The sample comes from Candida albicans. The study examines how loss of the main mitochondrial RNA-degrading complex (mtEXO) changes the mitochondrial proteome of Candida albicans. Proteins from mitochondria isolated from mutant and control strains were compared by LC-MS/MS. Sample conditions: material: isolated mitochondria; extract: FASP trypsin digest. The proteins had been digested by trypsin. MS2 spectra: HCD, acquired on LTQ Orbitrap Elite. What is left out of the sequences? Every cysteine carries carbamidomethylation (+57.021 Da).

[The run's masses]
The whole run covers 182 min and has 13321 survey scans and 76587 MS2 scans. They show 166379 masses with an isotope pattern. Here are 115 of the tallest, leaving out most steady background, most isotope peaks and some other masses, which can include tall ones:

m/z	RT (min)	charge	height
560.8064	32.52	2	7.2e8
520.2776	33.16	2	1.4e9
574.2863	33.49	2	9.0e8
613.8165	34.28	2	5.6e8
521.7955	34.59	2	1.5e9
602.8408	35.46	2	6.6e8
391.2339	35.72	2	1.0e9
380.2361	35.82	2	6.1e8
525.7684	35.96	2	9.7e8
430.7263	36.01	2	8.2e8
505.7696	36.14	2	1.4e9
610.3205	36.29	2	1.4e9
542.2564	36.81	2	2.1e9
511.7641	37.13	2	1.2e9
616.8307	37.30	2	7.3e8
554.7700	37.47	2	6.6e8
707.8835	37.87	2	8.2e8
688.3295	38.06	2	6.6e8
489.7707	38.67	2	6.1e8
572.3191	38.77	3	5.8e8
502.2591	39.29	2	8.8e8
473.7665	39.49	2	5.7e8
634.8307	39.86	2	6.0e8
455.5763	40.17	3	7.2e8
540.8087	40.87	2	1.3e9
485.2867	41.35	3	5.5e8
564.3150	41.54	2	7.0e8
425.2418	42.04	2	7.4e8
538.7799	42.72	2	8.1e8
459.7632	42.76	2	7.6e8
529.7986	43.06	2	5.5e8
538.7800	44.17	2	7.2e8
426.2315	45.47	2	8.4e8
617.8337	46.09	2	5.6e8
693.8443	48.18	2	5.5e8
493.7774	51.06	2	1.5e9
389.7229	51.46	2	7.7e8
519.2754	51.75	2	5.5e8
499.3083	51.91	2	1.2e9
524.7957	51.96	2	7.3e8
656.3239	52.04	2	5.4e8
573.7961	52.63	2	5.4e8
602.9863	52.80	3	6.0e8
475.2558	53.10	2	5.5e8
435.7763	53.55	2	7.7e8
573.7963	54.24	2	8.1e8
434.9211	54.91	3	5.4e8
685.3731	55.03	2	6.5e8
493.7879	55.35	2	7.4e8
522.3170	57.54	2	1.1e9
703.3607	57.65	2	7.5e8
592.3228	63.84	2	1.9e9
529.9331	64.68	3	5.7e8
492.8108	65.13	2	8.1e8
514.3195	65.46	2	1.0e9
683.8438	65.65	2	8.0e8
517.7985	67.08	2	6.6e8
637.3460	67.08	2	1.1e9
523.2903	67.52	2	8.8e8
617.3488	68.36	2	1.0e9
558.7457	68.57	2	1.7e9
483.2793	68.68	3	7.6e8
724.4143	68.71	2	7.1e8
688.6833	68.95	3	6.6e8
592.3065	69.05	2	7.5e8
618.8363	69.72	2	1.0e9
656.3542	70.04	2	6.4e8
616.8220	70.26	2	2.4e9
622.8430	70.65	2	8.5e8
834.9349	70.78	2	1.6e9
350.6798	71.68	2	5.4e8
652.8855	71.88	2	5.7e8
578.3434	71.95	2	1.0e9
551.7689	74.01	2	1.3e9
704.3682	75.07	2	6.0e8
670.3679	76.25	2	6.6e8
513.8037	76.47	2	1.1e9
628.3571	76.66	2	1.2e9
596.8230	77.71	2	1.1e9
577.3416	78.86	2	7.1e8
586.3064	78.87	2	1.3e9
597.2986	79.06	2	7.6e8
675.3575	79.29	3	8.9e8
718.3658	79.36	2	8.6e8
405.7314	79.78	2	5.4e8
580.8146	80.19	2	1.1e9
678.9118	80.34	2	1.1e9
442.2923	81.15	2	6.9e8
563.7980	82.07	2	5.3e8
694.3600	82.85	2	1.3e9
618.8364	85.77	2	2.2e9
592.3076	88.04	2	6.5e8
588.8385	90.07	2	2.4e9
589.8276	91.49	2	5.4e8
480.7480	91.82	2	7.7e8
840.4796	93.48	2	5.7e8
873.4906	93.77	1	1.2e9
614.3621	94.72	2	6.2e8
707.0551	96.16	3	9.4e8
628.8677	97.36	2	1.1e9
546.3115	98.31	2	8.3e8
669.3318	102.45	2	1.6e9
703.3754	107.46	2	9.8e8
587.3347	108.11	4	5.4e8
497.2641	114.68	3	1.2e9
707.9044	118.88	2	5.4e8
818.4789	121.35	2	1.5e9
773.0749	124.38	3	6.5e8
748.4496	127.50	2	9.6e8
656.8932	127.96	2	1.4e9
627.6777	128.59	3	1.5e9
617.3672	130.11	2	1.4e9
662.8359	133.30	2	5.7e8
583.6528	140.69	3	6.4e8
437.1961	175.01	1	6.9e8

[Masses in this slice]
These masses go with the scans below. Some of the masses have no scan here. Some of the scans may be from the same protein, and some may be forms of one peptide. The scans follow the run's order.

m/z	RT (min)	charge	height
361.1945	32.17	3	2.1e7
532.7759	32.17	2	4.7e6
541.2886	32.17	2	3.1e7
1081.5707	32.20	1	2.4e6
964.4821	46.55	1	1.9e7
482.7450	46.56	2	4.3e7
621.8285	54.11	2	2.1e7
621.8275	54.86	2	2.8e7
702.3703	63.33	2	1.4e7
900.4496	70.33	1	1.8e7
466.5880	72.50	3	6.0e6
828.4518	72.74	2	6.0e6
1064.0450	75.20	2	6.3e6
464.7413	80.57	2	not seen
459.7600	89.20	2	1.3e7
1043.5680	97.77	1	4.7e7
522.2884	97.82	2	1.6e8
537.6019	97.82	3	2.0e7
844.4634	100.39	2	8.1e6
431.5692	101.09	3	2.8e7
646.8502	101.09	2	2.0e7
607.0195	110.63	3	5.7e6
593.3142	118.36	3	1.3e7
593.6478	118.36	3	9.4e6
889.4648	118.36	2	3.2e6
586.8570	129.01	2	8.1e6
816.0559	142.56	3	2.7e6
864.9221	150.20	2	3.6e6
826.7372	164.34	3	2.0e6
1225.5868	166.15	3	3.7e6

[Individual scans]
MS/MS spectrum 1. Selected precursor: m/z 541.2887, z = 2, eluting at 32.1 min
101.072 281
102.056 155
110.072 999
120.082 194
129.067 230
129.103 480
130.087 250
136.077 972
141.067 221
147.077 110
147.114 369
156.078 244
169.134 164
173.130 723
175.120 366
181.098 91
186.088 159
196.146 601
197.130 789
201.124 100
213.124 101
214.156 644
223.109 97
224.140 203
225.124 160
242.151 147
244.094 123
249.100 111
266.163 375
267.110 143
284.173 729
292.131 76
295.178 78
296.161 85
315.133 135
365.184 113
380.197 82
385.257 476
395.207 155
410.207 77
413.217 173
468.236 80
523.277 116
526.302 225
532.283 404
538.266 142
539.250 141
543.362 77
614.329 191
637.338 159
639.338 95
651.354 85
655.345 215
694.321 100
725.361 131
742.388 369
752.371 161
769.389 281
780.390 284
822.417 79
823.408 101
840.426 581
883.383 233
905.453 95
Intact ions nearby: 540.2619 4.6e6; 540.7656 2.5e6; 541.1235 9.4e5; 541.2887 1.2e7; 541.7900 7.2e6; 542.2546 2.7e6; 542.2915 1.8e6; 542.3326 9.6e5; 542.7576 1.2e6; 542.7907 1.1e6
Explained peaks: y1 +K (147.114); y2 +H (284.173); y3 +E (413.217); y4 +L (526.302); y5 +E (655.345); y6 +N (769.389); y7 +A (840.426); b2 +QL (242.151); b8++ (468.236); y1-H2O (129.103); y1-NH3 (130.087); y2-H2O (266.163); y3-H2O (395.207); y5-H2O (637.338); y7-H2O (822.417); y7-NH3 (823.408); b2-H2O (224.140); b2-NH3 (225.124); b3-H2O (295.178); b3-NH3 (296.161); b4-NH3 (410.207); b5-H2O (538.266); b5-NH3 (539.250); b6-H2O (651.354); b7-H2O (780.390); a1 (101.072); a2 (214.156); p-H2O++ (532.283); internal-AN (186.088); internal-NE (244.094); internal-EH-H2O (249.100); internal-EH (267.110); internal-ANE (315.133); internal-LEH (380.197); imm E (102.056); imm H (110.072)
Candidates, best first:
* QLANELEHK: confident, 99%
Source protein: Uncharacterized protein (CAALFM_C106840CA, A0A1D8PDY0)

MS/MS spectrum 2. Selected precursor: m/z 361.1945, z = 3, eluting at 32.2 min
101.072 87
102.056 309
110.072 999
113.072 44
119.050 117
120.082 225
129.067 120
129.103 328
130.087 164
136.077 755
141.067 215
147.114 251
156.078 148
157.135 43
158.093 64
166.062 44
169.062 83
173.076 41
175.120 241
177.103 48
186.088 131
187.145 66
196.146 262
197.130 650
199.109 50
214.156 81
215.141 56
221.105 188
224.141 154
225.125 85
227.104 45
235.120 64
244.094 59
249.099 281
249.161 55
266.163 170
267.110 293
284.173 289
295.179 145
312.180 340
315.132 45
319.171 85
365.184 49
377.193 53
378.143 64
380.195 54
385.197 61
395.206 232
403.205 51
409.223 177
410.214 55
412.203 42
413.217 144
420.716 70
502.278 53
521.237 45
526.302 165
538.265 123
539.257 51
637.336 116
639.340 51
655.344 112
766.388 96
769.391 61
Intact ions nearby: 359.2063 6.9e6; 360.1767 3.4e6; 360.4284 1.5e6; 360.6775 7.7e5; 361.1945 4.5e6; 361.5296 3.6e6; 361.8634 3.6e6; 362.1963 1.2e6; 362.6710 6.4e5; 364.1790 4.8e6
Same neutral mass as scan 1, at another charge and at about the same time. The peaks in common include scan 1's y1, y2, y3, y4, y5 and y6.
Explained peaks: y1 +K (147.114); y2 +H (284.173); y3 +E (413.217); y4 +L (526.302); y5 +E (655.344); y6 +N (769.391); y6++ (385.197); y7++ +A (420.716); y1-H2O (129.103); y1-NH3 (130.087); y2-H2O (266.163); y3-H2O (395.206); y5-H2O (637.336); y5-H2O++ (319.171); y7-NH3++ (412.203); b2-H2O (224.141); b2-NH3 (225.125); b3-H2O (295.179); b4-H2O (409.223); b5-H2O (538.265); a1 (101.072); a2 (214.156); internal-ANE (315.132); internal-LEH (380.195); imm E (102.056); imm H (110.072)
Candidates, best first:
* QLANELEHK: confident, 99%
Source protein: Uncharacterized protein (CAALFM_C106840CA, A0A1D8PDY0)

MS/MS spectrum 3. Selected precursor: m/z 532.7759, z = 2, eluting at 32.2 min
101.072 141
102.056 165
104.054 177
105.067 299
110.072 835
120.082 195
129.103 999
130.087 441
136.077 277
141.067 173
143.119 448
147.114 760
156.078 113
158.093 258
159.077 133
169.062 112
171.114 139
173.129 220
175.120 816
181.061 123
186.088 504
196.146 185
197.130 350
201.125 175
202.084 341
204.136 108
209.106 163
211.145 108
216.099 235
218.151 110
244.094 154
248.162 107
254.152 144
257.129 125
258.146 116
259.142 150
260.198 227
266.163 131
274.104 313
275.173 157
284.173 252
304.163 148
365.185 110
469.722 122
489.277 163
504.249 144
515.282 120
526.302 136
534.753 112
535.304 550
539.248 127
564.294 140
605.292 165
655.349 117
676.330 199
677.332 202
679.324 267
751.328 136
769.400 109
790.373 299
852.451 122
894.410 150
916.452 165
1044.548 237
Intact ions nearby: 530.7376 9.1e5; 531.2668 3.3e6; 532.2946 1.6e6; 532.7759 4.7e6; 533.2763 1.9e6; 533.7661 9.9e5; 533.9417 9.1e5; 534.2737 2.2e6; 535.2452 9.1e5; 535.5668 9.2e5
Compared with scan 2, this peptide measures about 17.02 Da lighter. Recurring here: scan 2's y1, y2, y4 and y5.
Explained peaks: y1 +K (147.114); y2 +H (284.173); y4 +LE (526.302); y5 +E (655.349); b5 (539.248); y1-H2O (129.103); y1-NH3 (130.087); y2-H2O (266.163); a2 (197.130); imm Q (101.072); imm E (102.056); imm H (110.072)
Candidates, best first:
* (-17.03)-QLANELEHK: confident, 98%
Source protein: Uncharacterized protein (CAALFM_C106840CA, A0A1D8PDY0)

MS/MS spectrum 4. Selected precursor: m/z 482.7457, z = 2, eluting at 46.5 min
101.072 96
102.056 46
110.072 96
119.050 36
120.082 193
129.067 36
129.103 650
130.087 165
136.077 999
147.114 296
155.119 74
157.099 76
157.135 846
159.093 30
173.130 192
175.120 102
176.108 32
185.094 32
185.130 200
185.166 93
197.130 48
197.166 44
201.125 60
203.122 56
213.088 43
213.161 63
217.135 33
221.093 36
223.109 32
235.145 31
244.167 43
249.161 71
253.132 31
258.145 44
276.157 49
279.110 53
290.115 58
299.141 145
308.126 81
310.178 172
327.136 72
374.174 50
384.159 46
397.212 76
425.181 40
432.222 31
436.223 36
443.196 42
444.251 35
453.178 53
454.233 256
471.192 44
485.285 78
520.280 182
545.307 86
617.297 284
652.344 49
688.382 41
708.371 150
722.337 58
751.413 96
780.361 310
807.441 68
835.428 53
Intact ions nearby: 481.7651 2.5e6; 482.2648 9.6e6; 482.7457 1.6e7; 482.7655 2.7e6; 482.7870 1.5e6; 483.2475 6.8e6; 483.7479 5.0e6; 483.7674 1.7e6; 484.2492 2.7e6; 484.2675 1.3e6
Explained peaks: y1 +K (147.114); y2 +Y (310.178); y3 +S (397.212); y4 +G (454.233); y5 +Y (617.297); y6 +Y (780.361); b2 +AL (185.130); y1-H2O (129.103); y1-NH3 (130.087); y4-H2O (436.223); a2 (157.135); internal-YG (221.093); internal-YGS-H2O (290.115); internal-YY-CO (299.141); internal-YGS (308.126); internal-YY (327.136); internal-YYG (384.159); internal-YYGS (471.192); imm Y (136.077)
Candidates, best first:
* ALYYGSYK: confident, 99%
Source protein: Cytochrome b (COB, P0C8L0)
Probably mixed in: KLSDPFEK, charge 2, m/z 482.26; its peaks: y2 (276.157); b4 (444.251); y4 (520.280); y6 (722.337); y7 (835.428)

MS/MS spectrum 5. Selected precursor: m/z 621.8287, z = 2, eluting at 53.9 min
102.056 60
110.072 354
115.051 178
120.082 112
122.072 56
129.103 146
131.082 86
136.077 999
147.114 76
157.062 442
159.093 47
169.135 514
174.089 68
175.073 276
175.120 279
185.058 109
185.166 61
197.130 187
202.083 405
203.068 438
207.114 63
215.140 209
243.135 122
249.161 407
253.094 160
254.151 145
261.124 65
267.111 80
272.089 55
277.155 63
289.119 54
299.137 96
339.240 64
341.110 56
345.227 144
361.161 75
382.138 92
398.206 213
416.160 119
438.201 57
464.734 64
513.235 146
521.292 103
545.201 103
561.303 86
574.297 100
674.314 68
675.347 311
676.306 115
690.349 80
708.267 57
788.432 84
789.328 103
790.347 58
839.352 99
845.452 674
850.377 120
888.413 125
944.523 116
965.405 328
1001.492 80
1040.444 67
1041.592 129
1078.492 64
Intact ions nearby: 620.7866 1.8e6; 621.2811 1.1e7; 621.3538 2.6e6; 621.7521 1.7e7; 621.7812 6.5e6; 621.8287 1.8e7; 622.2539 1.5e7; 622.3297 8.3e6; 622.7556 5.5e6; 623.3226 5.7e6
Explained peaks: y1 +R (175.120); y5 (574.297); y6 +T (675.347); y7 +I (788.432); y8 +G (845.452); y9 +V (944.523); y10++ +P (521.292); b2 +SN (202.083); b3 +P (299.137); b4 +V (398.206); b2-NH3 (185.058); b5-NH3 (438.201); a2 (174.089); internal-PVG (254.151)
Candidates, best first:
* SNPVGITGNIDR: confident, 99%
Source protein: Cytochrome b (COB, P0C8L0)

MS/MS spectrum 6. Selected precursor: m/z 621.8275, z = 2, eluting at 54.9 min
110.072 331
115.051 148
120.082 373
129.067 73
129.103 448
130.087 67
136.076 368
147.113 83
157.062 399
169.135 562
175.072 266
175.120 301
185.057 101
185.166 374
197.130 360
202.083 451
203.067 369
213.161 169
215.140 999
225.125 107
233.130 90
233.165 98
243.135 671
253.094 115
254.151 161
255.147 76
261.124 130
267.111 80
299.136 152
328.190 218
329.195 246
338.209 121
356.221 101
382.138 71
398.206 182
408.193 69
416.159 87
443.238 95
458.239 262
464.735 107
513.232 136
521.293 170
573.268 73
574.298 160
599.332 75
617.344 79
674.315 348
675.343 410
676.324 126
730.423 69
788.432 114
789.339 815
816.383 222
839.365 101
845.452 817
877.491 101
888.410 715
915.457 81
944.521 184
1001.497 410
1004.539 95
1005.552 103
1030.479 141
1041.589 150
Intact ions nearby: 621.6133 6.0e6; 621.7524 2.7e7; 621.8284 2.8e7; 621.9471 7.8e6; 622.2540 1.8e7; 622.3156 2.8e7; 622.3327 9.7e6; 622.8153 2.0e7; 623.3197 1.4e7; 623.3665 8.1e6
Same precursor as scan 5. Shared peaks include scan 5's b4, y1, y5, y6, y7, y8, y9 and y10++.
Explained peaks: y1 +R (175.120); y5 (574.298); y6 +T (675.343); y7 +I (788.432); y8 +G (845.452); y9 +V (944.521); y10++ +P (521.293); b2 +SN (202.083); b3 +P (299.136); b4 +V (398.206); b2-NH3 (185.057); internal-PVG (254.151)
Candidates, best first:
* SNPVGITGNIDR: confident, 99%
Source protein: Cytochrome b (COB, P0C8L0)

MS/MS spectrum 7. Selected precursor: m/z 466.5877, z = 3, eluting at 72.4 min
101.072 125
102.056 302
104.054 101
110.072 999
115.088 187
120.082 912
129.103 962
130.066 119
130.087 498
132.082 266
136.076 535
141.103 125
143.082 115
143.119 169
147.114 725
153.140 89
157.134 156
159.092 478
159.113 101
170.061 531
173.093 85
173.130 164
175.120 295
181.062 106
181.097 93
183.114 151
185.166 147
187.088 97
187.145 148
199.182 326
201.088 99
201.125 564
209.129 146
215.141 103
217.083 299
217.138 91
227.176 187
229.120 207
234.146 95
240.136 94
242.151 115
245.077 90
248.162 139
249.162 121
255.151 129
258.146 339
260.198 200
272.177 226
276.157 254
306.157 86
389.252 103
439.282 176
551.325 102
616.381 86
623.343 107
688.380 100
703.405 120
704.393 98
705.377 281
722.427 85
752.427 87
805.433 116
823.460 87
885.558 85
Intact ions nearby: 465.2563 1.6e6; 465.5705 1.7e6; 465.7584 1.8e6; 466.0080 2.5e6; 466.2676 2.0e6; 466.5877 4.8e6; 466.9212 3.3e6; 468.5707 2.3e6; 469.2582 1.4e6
Explained peaks: y1 +K (147.114); y2 +E (276.157); y6 (704.393); y7 +T (805.433); y1-H2O (129.103); y1-NH3 (130.087); y2-H2O (258.146); y2-NH3++ (130.066); y3-H2O++ (187.088); a2 (272.177); imm E (102.056); imm H (110.072); imm W (159.092)
Candidates, best first:
* WIGVHTVTLDEK: probable, 90%
Source protein: TOG domain-containing protein (CAALFM_C108110WA, A0A1D8PEA9)

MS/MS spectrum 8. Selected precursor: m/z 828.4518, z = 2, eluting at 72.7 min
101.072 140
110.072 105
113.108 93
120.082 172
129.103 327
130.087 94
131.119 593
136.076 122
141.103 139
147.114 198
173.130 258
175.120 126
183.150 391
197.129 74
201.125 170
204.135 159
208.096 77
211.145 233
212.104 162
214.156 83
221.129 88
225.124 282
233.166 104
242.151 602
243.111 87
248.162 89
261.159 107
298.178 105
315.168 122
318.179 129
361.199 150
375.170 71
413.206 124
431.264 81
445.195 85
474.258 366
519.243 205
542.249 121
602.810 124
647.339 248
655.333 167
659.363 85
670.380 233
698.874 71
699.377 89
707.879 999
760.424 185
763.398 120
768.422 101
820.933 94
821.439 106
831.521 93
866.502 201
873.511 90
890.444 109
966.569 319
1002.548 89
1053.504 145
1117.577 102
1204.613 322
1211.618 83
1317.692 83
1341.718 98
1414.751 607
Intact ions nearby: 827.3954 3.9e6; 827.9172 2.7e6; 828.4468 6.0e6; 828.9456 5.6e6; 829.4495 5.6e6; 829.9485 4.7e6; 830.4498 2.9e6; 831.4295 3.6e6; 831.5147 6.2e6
Explained peaks: y1 +K (147.114); y2 +G (204.135); y5 +GEE (519.243); y6 +K (647.339); y7 +I (760.424); y8 +I (873.511); y9 +E (1002.548); y10 +D (1117.577); y11 +S (1204.613); y11++ (602.810); y12 +L (1317.692); y13 +P (1414.751); y13++ (707.879); b2 +LQ (242.151); y1-H2O (129.103); y1-NH3 (130.087); y3-H2O (315.168); y4-NH3 (445.195); y13-H2O++ (698.874); y14-NH3++ (763.398); b2-NH3 (225.124); a2 (214.156); internal-LS-CO (173.130); internal-PL-CO (183.150); internal-LS (201.125); internal-PL (211.145); internal-PLS (298.178); internal-PLSD (413.206); internal-PLSDE (542.249); internal-PLSDEI (655.333); imm Q (101.072); y13-H2O++ isotope (699.377)
Candidates, best first:
* LQPLSDEIIKGEEGK: confident, 99%
Source protein: Uncharacterized protein (CAALFM_C106840CA, A0A1D8PDY0)

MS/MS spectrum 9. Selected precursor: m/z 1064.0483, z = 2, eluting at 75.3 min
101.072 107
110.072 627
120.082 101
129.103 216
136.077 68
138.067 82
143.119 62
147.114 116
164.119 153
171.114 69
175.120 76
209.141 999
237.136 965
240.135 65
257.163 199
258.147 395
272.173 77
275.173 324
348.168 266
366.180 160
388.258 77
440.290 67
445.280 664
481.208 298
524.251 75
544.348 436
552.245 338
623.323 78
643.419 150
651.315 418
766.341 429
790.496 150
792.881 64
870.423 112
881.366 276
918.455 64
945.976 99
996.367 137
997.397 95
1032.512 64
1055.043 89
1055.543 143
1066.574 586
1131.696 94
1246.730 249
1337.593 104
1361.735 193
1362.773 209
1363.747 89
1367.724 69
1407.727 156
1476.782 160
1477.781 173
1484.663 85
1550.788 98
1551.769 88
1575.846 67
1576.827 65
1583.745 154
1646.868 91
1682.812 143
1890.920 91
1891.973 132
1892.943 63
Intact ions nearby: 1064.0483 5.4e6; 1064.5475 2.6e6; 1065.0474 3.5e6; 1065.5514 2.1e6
Explained peaks: no assignments
Candidates, best first: unidentified

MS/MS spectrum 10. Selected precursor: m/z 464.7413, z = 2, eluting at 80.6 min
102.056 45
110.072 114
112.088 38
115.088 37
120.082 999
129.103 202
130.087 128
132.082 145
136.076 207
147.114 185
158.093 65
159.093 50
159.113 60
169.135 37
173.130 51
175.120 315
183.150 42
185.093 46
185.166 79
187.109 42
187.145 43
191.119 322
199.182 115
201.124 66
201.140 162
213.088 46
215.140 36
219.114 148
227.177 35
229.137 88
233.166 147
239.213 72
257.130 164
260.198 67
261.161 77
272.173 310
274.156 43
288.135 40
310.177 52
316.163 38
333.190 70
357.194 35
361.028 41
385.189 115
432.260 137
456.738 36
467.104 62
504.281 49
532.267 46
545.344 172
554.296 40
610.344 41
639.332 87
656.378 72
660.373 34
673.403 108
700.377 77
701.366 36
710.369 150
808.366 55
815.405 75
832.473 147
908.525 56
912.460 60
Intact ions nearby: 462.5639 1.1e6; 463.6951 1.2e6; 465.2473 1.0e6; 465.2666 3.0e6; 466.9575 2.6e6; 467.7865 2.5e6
Explained peaks: y1 +R (175.120); y5 (639.332); y6 +A (710.369); b2 +AF (219.114); y1-NH3 (158.093); a2 (191.119); imm R-NH3 (112.088); imm F (120.082)
Candidates, best first:
* AFASVMFR: probable, 90%
Source protein: TOG domain-containing protein (CAALFM_C108110WA, A0A1D8PEA9)

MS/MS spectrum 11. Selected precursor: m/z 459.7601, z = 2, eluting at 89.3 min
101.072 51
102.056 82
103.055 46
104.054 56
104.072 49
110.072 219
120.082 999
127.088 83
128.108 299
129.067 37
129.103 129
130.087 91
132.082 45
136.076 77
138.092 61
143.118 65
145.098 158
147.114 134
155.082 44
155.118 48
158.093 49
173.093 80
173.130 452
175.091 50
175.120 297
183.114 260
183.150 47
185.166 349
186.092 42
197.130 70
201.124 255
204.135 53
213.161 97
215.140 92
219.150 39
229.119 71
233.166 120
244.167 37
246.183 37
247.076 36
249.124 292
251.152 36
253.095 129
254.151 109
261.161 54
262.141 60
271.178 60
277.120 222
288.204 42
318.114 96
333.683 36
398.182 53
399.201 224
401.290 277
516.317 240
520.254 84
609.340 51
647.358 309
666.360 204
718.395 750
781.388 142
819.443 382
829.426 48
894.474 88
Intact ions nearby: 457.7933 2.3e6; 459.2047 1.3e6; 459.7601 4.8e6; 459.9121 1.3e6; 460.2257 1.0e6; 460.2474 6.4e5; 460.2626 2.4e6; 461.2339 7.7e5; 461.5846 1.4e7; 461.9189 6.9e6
Explained peaks: y1 +R (175.120); y2 +L (288.204); y3 +L (401.290); y4 +D (516.317); y5 +M (647.358); y6 +A (718.395); y7 +T (819.443); b2 +VT (201.124); y1-NH3 (158.093); y2-NH3 (271.178); b2-H2O (183.114); b3-H2O (254.151); a2 (173.130); a3 (244.167); internal-AMD (318.114); imm M (104.054)
Candidates, best first:
* VTAMDLLR: confident, 99%
Source protein: TOG domain-containing protein (CAALFM_C108110WA, A0A1D8PEA9)

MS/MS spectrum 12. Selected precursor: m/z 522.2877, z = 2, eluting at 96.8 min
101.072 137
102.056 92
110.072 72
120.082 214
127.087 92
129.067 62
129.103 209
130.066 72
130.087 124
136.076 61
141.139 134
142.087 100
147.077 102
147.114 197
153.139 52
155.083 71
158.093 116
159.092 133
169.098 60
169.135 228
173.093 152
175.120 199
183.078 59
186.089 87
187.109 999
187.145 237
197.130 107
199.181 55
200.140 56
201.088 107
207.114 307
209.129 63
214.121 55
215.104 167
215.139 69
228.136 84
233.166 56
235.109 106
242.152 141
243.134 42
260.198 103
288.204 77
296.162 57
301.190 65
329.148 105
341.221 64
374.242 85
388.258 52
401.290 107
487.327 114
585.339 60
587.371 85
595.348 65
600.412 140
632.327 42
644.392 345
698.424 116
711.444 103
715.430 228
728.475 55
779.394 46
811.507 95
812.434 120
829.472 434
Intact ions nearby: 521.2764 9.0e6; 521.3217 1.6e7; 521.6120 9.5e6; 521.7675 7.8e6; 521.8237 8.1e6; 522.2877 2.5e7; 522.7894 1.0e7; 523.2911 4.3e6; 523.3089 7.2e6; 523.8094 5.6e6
Explained peaks: y1 +R (175.120); y2 +I (288.204); y3 +L (401.290); y4 +W (587.371); y5 +G (644.392); y6 +A (715.430); y7 +N (829.472); b2 +DV (215.104); b3 +N (329.148); y1-NH3 (158.093); a2 (187.109); imm W (159.092)
Candidates, best first:
* DVNAGWLIR: confident, 99%
Source protein: Cytochrome b (COB, P0C8L0)
Probably mixed in: EALQILNLK, charge 2, m/z 521.32; its peaks: y1 (147.114); b2 (201.088); y2 (260.198); y3 (374.242); y4 (487.327); y5 (600.412); y6 (728.475)

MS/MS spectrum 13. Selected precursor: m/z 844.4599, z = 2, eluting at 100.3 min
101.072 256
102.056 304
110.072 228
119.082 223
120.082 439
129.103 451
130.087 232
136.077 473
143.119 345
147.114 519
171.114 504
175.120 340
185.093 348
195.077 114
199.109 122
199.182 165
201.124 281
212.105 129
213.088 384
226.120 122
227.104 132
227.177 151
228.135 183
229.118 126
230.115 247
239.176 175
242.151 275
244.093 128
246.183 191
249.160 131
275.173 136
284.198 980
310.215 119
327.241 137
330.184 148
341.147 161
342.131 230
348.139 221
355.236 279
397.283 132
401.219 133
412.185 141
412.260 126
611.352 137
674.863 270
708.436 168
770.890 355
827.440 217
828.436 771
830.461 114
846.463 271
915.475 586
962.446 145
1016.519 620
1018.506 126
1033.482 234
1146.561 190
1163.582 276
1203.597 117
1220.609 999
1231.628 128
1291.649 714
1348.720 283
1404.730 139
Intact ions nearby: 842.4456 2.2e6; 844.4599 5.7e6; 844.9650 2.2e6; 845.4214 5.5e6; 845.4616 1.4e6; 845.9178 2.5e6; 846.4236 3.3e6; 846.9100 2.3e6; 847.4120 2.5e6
Explained peaks: y1 +R (175.120); y7 (828.436); y8 +S (915.475); y9 +T (1016.519); y10 +F (1163.582); y11 +G (1220.609); y12 +A (1291.649); y13 +L (1404.730); b2 +GI (171.114); b3 +L (284.198); b4 +L (397.283); y10-NH3 (1146.561); a2 (143.119); internal-SP (185.093); internal-IL-CO (199.182); internal-PQ (226.120); internal-IL (227.177); internal-QV (228.135); internal-LAG (242.151); internal-LLAG (355.236); imm Q (101.072); imm F (120.082)
Candidates, best first:
* GILLAGFTSPQSNQVR: probable, 90%
Source protein: TOG domain-containing protein (CAALFM_C108110WA, A0A1D8PEA9)

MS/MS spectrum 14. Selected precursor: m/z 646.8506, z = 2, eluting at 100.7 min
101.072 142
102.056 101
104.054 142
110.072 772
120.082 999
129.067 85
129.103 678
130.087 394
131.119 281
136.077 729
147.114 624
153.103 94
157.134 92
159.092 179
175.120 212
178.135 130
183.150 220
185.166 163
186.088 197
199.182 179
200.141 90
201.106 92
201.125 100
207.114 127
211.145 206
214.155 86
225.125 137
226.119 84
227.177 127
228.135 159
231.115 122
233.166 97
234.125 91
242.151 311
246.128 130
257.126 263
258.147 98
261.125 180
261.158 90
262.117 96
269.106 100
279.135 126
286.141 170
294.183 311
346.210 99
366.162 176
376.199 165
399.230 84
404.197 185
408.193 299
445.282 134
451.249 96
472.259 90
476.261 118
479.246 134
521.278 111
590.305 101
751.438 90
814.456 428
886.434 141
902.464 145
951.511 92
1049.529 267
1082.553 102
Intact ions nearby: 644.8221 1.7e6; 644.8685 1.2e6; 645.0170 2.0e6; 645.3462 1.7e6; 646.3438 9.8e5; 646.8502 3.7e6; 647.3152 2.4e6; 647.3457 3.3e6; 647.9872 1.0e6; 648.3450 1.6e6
Explained peaks: y1 +K (147.114); y2 +F (294.183); y6 (814.456); y7 +H (951.511); y7++ (476.261); y8 +M (1082.553); y9++ +P (590.305); b2 +LP (211.145); b4 +MH (479.246); b7 +PYF (886.434); y1-H2O (129.103); y1-NH3 (130.087); a2 (183.150); a4 (451.249); internal-PY (261.125); internal-MH (269.106); internal-PMH (366.162); internal-PYF (408.193); internal-PYFI (521.278); imm M (104.054); imm H (110.072); imm F (120.082); imm Y (136.077)
Candidates, best first:
* LPMHPYFIFK: confident, 99%
Source protein: Cytochrome b (COB, P0C8L0)

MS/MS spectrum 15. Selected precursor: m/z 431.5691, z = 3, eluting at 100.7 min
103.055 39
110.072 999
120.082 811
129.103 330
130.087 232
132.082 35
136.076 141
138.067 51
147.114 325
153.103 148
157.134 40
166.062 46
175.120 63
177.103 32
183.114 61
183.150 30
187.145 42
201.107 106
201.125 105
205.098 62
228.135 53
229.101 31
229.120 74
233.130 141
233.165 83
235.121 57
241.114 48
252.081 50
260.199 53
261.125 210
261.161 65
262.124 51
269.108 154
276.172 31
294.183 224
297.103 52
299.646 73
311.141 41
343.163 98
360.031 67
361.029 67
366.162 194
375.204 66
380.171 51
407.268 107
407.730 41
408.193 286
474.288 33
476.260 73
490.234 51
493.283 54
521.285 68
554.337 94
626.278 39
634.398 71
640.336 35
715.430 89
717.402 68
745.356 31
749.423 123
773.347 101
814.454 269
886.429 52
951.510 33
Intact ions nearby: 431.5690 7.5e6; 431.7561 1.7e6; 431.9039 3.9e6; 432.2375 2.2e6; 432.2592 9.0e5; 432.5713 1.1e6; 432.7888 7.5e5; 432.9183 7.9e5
Same neutral mass as scan 14, at another charge and at about the same time. The peaks in common include that scan's b7, y1, y2, y6, y7 and y7++.
Explained peaks: y1 +K (147.114); y2 +F (294.183); y3 +I (407.268); y4 +F (554.337); y5 +Y (717.402); y6 +P (814.454); y6++ (407.730); y7 +H (951.510); y7++ (476.260); b7 (886.429); y1-H2O (129.103); y1-NH3 (130.087); y2-H2O (276.172); a2 (183.150); internal-PM-CO (201.107); internal-PM (229.101); internal-PY-CO (233.130); internal-FI-CO (233.165); internal-HP (235.121); internal-MH-CO (241.114); internal-PY (261.125); internal-FI (261.161); internal-MH (269.108); internal-YF (311.141); internal-PMH (366.162); internal-PYF (408.193); internal-PMHPY (626.278); internal-PMHPYF (773.347); imm H (110.072); imm F (120.082); imm Y (136.076)
Candidates, best first:
* LPMHPYFIFK: confident, 99%
Source protein: Cytochrome b (COB, P0C8L0)

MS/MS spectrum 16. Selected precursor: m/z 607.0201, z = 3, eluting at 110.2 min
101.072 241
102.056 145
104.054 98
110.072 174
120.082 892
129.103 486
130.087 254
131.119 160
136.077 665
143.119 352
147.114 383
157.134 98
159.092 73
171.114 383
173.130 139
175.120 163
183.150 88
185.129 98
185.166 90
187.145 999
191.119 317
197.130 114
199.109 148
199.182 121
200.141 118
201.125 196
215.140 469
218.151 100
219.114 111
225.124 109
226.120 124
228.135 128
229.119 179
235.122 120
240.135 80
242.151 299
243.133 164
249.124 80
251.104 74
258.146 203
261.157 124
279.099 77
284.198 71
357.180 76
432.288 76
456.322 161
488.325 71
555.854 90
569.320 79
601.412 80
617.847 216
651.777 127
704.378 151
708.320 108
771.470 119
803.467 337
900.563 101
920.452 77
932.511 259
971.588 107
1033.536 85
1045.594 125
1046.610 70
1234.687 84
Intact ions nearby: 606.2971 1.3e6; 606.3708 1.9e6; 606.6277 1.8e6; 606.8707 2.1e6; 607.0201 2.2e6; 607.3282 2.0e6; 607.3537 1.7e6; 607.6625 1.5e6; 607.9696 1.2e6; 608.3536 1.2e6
Explained peaks: y1 +K (147.114); y10++ (569.320); y11 +P (1234.687); y11++ (617.847); b2 +TL (215.140); y1-H2O (129.103); y1-NH3 (130.087); y2-NH3 (258.146); b2-H2O (197.130); a2 (187.145); internal-AVA (242.151); internal-LLG (284.198); imm Q (101.072); imm E (102.056); imm H (110.072)
Candidates, best first:
* TLLGSIPHEEAVALLQK: probable, 90%
Source protein: TOG domain-containing protein (CAALFM_C108110WA, A0A1D8PEA9)

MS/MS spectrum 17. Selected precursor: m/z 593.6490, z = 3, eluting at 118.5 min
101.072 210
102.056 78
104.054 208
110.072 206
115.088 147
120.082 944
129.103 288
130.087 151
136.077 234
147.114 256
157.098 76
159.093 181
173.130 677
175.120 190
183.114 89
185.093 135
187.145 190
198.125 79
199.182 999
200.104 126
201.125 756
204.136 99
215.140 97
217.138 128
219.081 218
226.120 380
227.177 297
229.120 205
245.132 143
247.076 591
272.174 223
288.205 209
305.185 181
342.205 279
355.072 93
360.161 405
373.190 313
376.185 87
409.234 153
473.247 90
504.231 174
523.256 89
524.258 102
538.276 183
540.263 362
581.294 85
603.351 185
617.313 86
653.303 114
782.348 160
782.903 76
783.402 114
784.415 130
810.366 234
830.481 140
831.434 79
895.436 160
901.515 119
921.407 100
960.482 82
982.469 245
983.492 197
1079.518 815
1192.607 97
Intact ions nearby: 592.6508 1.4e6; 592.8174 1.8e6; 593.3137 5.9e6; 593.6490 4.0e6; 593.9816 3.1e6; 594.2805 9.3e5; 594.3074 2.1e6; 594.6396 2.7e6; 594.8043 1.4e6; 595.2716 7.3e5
Explained peaks: y1 +R (175.120); y2 +P (272.174); y3 +H (409.234); y4 +E (538.276); y5 +D (653.303); y6 +E (782.348); y7 +L (895.436); y8 +S (982.469); y9 +P (1079.518); y9++ (540.263); y10 +L (1192.607); b2 +IL (227.177); b3 +D (342.205); b4 +M (473.247); a2 (199.182); internal-LDM (360.161); imm E (102.056); imm M (104.054); imm H (110.072)
Candidates, best first:
* ILDMILPSLEDEHPR at M+1: confident, 99%
Source protein: TOG domain-containing protein (CAALFM_C108110WA, A0A1D8PEA9)

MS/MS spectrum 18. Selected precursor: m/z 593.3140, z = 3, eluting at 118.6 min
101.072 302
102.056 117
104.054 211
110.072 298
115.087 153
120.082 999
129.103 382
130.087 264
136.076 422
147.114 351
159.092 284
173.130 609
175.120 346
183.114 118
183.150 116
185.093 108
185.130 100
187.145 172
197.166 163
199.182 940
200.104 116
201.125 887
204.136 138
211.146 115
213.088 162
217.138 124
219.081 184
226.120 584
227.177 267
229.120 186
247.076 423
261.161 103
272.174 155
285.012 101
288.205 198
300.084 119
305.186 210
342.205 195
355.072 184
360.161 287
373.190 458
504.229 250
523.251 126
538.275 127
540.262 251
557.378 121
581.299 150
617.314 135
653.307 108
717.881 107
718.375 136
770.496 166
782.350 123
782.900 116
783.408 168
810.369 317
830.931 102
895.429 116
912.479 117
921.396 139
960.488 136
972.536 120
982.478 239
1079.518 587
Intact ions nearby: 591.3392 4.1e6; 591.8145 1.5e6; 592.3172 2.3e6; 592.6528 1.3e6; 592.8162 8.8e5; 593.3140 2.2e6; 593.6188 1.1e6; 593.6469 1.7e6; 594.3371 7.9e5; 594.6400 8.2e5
Explained peaks: y1 +R (175.120); y2 +P (272.174); y4 +EH (538.275); y5 +D (653.307); y6 +E (782.350); y7 +L (895.429); y8 +S (982.478); y9 +P (1079.518); y9++ (540.262); b2 +IL (227.177); b3 +D (342.205); a2 (199.182); internal-LDM (360.161); imm E (102.056); imm M (104.054); imm H (110.072)
Candidates, best first:
* ILDMILPSLEDEHPR: confident, 99%
Source protein: TOG domain-containing protein (CAALFM_C108110WA, A0A1D8PEA9)

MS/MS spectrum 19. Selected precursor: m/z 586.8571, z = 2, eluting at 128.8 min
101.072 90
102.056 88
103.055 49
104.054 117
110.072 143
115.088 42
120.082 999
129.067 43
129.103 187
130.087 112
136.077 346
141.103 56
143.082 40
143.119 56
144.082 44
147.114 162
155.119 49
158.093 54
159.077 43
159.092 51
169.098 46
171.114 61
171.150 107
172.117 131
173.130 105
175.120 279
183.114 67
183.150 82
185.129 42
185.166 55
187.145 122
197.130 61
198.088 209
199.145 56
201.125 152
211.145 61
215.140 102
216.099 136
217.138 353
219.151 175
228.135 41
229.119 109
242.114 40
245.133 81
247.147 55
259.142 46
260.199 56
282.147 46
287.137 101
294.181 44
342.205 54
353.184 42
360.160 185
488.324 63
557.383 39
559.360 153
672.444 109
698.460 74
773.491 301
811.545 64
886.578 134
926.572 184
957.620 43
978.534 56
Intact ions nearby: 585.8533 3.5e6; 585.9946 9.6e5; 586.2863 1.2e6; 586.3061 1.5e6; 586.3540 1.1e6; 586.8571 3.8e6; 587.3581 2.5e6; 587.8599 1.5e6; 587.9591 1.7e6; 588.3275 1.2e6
Explained peaks: y1 +R (175.120); y4 +SLL (488.324); y5 +A (559.360); y6 +L (672.444); y7 +T (773.491); y8 +L (886.578); y9 +A (957.620); b3 +GSA (216.099); b4 +A (287.137); y1-NH3 (158.093); b3-H2O (198.088); a4 (259.142)
Candidates, best first:
* GSAALTLASLLR: confident, 99%
Source protein: TOG domain-containing protein (CAALFM_C108110WA, A0A1D8PEA9)

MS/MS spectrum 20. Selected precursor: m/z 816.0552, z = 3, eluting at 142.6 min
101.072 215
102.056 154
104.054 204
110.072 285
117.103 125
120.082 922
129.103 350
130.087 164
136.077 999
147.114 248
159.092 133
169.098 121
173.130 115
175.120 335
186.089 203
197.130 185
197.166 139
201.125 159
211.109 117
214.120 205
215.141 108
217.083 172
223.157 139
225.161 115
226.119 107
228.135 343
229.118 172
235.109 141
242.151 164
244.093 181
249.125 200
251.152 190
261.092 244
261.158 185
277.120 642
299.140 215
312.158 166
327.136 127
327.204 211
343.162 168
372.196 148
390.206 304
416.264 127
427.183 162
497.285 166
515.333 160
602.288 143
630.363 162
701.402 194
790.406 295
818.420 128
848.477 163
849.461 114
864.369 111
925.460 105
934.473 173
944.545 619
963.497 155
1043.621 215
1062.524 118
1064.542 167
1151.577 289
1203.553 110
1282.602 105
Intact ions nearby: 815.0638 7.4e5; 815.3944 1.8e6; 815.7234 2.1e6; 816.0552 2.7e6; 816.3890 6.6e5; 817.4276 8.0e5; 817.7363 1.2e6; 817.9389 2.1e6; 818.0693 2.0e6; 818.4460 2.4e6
Explained peaks: y1 +R (175.120); y3 +IQ (416.264); y4 +V (515.333); y5 +D (630.363); y6 +A (701.402); y7 +F (848.477); y8 +D (963.497); y9 +T (1064.542); y10 +S (1151.577); b2 +VQ (228.135); b8 (864.369); b2-NH3 (211.109); internal-ALG (242.151); imm Q (101.072); imm M (104.054); imm F (120.082); imm Y (136.077)
Candidates, best first:
* VQYAGCNALGQMSTDFADVIQR at M+2: confident, 98%
Source protein: TOG domain-containing protein (CAALFM_C108110WA, A0A1D8PEA9)

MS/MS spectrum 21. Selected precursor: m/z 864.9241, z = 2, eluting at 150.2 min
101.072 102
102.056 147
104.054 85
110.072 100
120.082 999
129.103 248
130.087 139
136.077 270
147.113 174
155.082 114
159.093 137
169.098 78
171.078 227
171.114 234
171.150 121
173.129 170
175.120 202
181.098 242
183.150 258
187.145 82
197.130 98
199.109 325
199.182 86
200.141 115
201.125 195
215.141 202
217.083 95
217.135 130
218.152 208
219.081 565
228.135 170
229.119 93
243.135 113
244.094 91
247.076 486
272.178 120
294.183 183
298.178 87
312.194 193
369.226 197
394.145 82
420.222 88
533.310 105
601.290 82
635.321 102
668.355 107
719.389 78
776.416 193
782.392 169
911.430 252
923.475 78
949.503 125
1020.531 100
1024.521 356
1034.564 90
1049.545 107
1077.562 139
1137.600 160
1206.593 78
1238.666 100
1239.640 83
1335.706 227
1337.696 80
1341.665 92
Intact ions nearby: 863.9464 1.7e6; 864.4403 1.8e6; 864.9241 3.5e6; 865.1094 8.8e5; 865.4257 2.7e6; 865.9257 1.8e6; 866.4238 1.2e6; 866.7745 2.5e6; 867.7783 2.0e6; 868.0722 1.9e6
Explained peaks: y1 +K (147.113); y2 +A (218.152); y6 (635.321); y7 +F (782.392); y8 +E (911.430); y9 +I (1024.521); y10 +I (1137.600); y11 +T (1238.666); y12 +P (1335.706); y12++ (668.355); b2 +DM (247.076); b3 +F (394.145); y1-H2O (129.103); y1-NH3 (130.087); y2-H2O (200.141); y2-NH3 (201.125); a2 (219.081); internal-AV (171.114); internal-PT-H2O (181.098); internal-TI-CO (187.145); internal-TI-H2O (197.130); internal-PT (199.109); internal-TI (215.141); internal-IE (243.135); internal-PTI-H2O (294.183); internal-PTI (312.194); imm E (102.056); imm M (104.054); imm F (120.082)
Candidates, best first:
* DMFPTIIEFCSAVAK: confident, 99%
Source protein: TOG domain-containing protein (CAALFM_C108110WA, A0A1D8PEA9)

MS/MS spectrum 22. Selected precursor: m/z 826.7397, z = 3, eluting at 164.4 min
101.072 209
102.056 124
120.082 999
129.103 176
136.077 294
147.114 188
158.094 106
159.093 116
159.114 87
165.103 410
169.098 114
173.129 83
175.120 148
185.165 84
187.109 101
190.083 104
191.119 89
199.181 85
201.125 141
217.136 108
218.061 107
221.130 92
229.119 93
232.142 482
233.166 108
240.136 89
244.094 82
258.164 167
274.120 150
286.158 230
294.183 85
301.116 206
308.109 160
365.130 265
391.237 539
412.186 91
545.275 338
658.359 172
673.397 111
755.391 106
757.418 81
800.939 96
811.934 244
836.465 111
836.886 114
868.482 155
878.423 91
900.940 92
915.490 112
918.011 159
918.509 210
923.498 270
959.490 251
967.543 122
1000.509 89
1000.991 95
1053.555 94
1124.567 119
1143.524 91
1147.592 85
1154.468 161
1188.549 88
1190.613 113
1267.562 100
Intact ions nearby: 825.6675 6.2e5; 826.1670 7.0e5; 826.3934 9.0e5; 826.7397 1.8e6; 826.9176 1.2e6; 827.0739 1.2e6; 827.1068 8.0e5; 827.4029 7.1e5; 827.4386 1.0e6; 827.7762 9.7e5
Explained peaks: y1 +K (147.114); y2 +F (294.183); y3 +P (391.237); y10 (1143.524); y18++ (1000.509); b2 +FC (308.109); b3 +G (365.130); y1-H2O (129.103); imm E (102.056); imm F (120.082)
Candidates, best first:
* FCGLSIVSDILEHCGPDSVPFK at M+1: probable, 90%
Source protein: TOG domain-containing protein (CAALFM_C108110WA, A0A1D8PEA9)

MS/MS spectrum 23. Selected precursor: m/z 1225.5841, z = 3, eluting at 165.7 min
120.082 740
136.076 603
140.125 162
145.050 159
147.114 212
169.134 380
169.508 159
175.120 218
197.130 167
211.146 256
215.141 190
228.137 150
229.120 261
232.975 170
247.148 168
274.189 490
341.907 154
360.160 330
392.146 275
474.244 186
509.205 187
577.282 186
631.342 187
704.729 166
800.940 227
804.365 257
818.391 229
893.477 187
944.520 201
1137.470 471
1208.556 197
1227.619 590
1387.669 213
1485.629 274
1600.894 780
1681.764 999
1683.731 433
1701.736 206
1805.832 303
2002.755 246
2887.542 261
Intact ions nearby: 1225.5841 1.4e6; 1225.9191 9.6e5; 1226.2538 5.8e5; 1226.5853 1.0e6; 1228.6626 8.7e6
Explained peaks: y1 +R (175.120); y2 +V (274.189); y7 (804.365); y10 +GFE (1137.470); y13 +YNA (1485.629); y15 +PV (1681.764); b2 +VF (247.148); b9 (944.520); b5-H2O (474.244); internal-FED (392.146); imm F (120.082); imm Y (136.076)
Candidates, best first:
* VFSASPELIDNSYIDEVLPVYNAGFEDANDDVR at M+1: possible, 55%
Source protein: TOG domain-containing protein (CAALFM_C108110WA, A0A1D8PEA9), if the peptide is right

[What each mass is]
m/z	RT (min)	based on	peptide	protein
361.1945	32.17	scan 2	QLANELEHK	Uncharacterized protein (A0A1D8PDY0)
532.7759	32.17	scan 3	(-17.03)-QLANELEHK	Uncharacterized protein (A0A1D8PDY0)
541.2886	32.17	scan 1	QLANELEHK	Uncharacterized protein (A0A1D8PDY0)
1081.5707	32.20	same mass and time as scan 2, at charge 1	QLANELEHK	Uncharacterized protein (A0A1D8PDY0)
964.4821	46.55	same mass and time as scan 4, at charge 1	ALYYGSYK	COB
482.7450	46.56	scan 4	ALYYGSYK	COB
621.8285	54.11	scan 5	SNPVGITGNIDR	COB
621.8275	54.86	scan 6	SNPVGITGNIDR	COB
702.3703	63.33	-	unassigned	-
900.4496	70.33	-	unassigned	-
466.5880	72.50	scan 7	WIGVHTVTLDEK	TOG domain-containing protein (A0A1D8PEA9)
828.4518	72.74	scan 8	LQPLSDEIIKGEEGK	Uncharacterized protein (A0A1D8PDY0)
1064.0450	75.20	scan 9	unassigned	-
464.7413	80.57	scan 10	AFASVMFR	TOG domain-containing protein (A0A1D8PEA9)
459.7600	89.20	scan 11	VTAMDLLR	TOG domain-containing protein (A0A1D8PEA9)
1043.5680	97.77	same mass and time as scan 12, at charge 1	DVNAGWLIR	COB
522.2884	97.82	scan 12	DVNAGWLIR	COB
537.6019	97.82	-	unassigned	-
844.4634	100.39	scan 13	GILLAGFTSPQSNQVR	TOG domain-containing protein (A0A1D8PEA9)
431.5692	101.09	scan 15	LPMHPYFIFK	COB
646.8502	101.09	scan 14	LPMHPYFIFK	COB
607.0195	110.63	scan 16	TLLGSIPHEEAVALLQK	TOG domain-containing protein (A0A1D8PEA9)
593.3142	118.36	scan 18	ILDMILPSLEDEHPR	TOG domain-containing protein (A0A1D8PEA9)
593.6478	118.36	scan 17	ILDMILPSLEDEHPR at M+1	TOG domain-containing protein (A0A1D8PEA9)
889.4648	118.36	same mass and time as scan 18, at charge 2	ILDMILPSLEDEHPR	TOG domain-containing protein (A0A1D8PEA9)
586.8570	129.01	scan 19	GSAALTLASLLR	TOG domain-containing protein (A0A1D8PEA9)
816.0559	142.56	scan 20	VQYAGCNALGQMSTDFADVIQR at M+2	TOG domain-containing protein (A0A1D8PEA9)
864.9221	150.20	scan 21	DMFPTIIEFCSAVAK	TOG domain-containing protein (A0A1D8PEA9)
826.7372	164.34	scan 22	FCGLSIVSDILEHCGPDSVPFK at M+1	TOG domain-containing protein (A0A1D8PEA9)
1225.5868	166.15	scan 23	VFSASPELIDNSYIDEVLPVYNAGFEDANDDVR at M+1 (uncertain)	TOG domain-containing protein (A0A1D8PEA9), if the peptide is right

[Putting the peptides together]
- Scans 1, 2, 3 and 8: 2 peptides of Uncharacterized protein (CAALFM_C106840CA, A0A1D8PDY0). These scans cover residues 56-64 and 76-90 of its 97 residues.
- Scans 4, 5, 6, 12, 14 and 15: 4 peptides of Cytochrome b (COB, P0C8L0). These scans cover residues 71-79, 100-107 and 207-228 of its 387 residues.
- Scans 7, 10, 11, 13, 16, 17, 18, 19, 20, 21 and 22: 10 peptides of TOG domain-containing protein (CAALFM_C108110WA, A0A1D8PEA9). These scans cover residues 65-72, 103-118, 261-275, 412-448, 668-687, 723-734, 882-903 and 1062-1078 of its 1091 residues. Scan 23 may belong here too.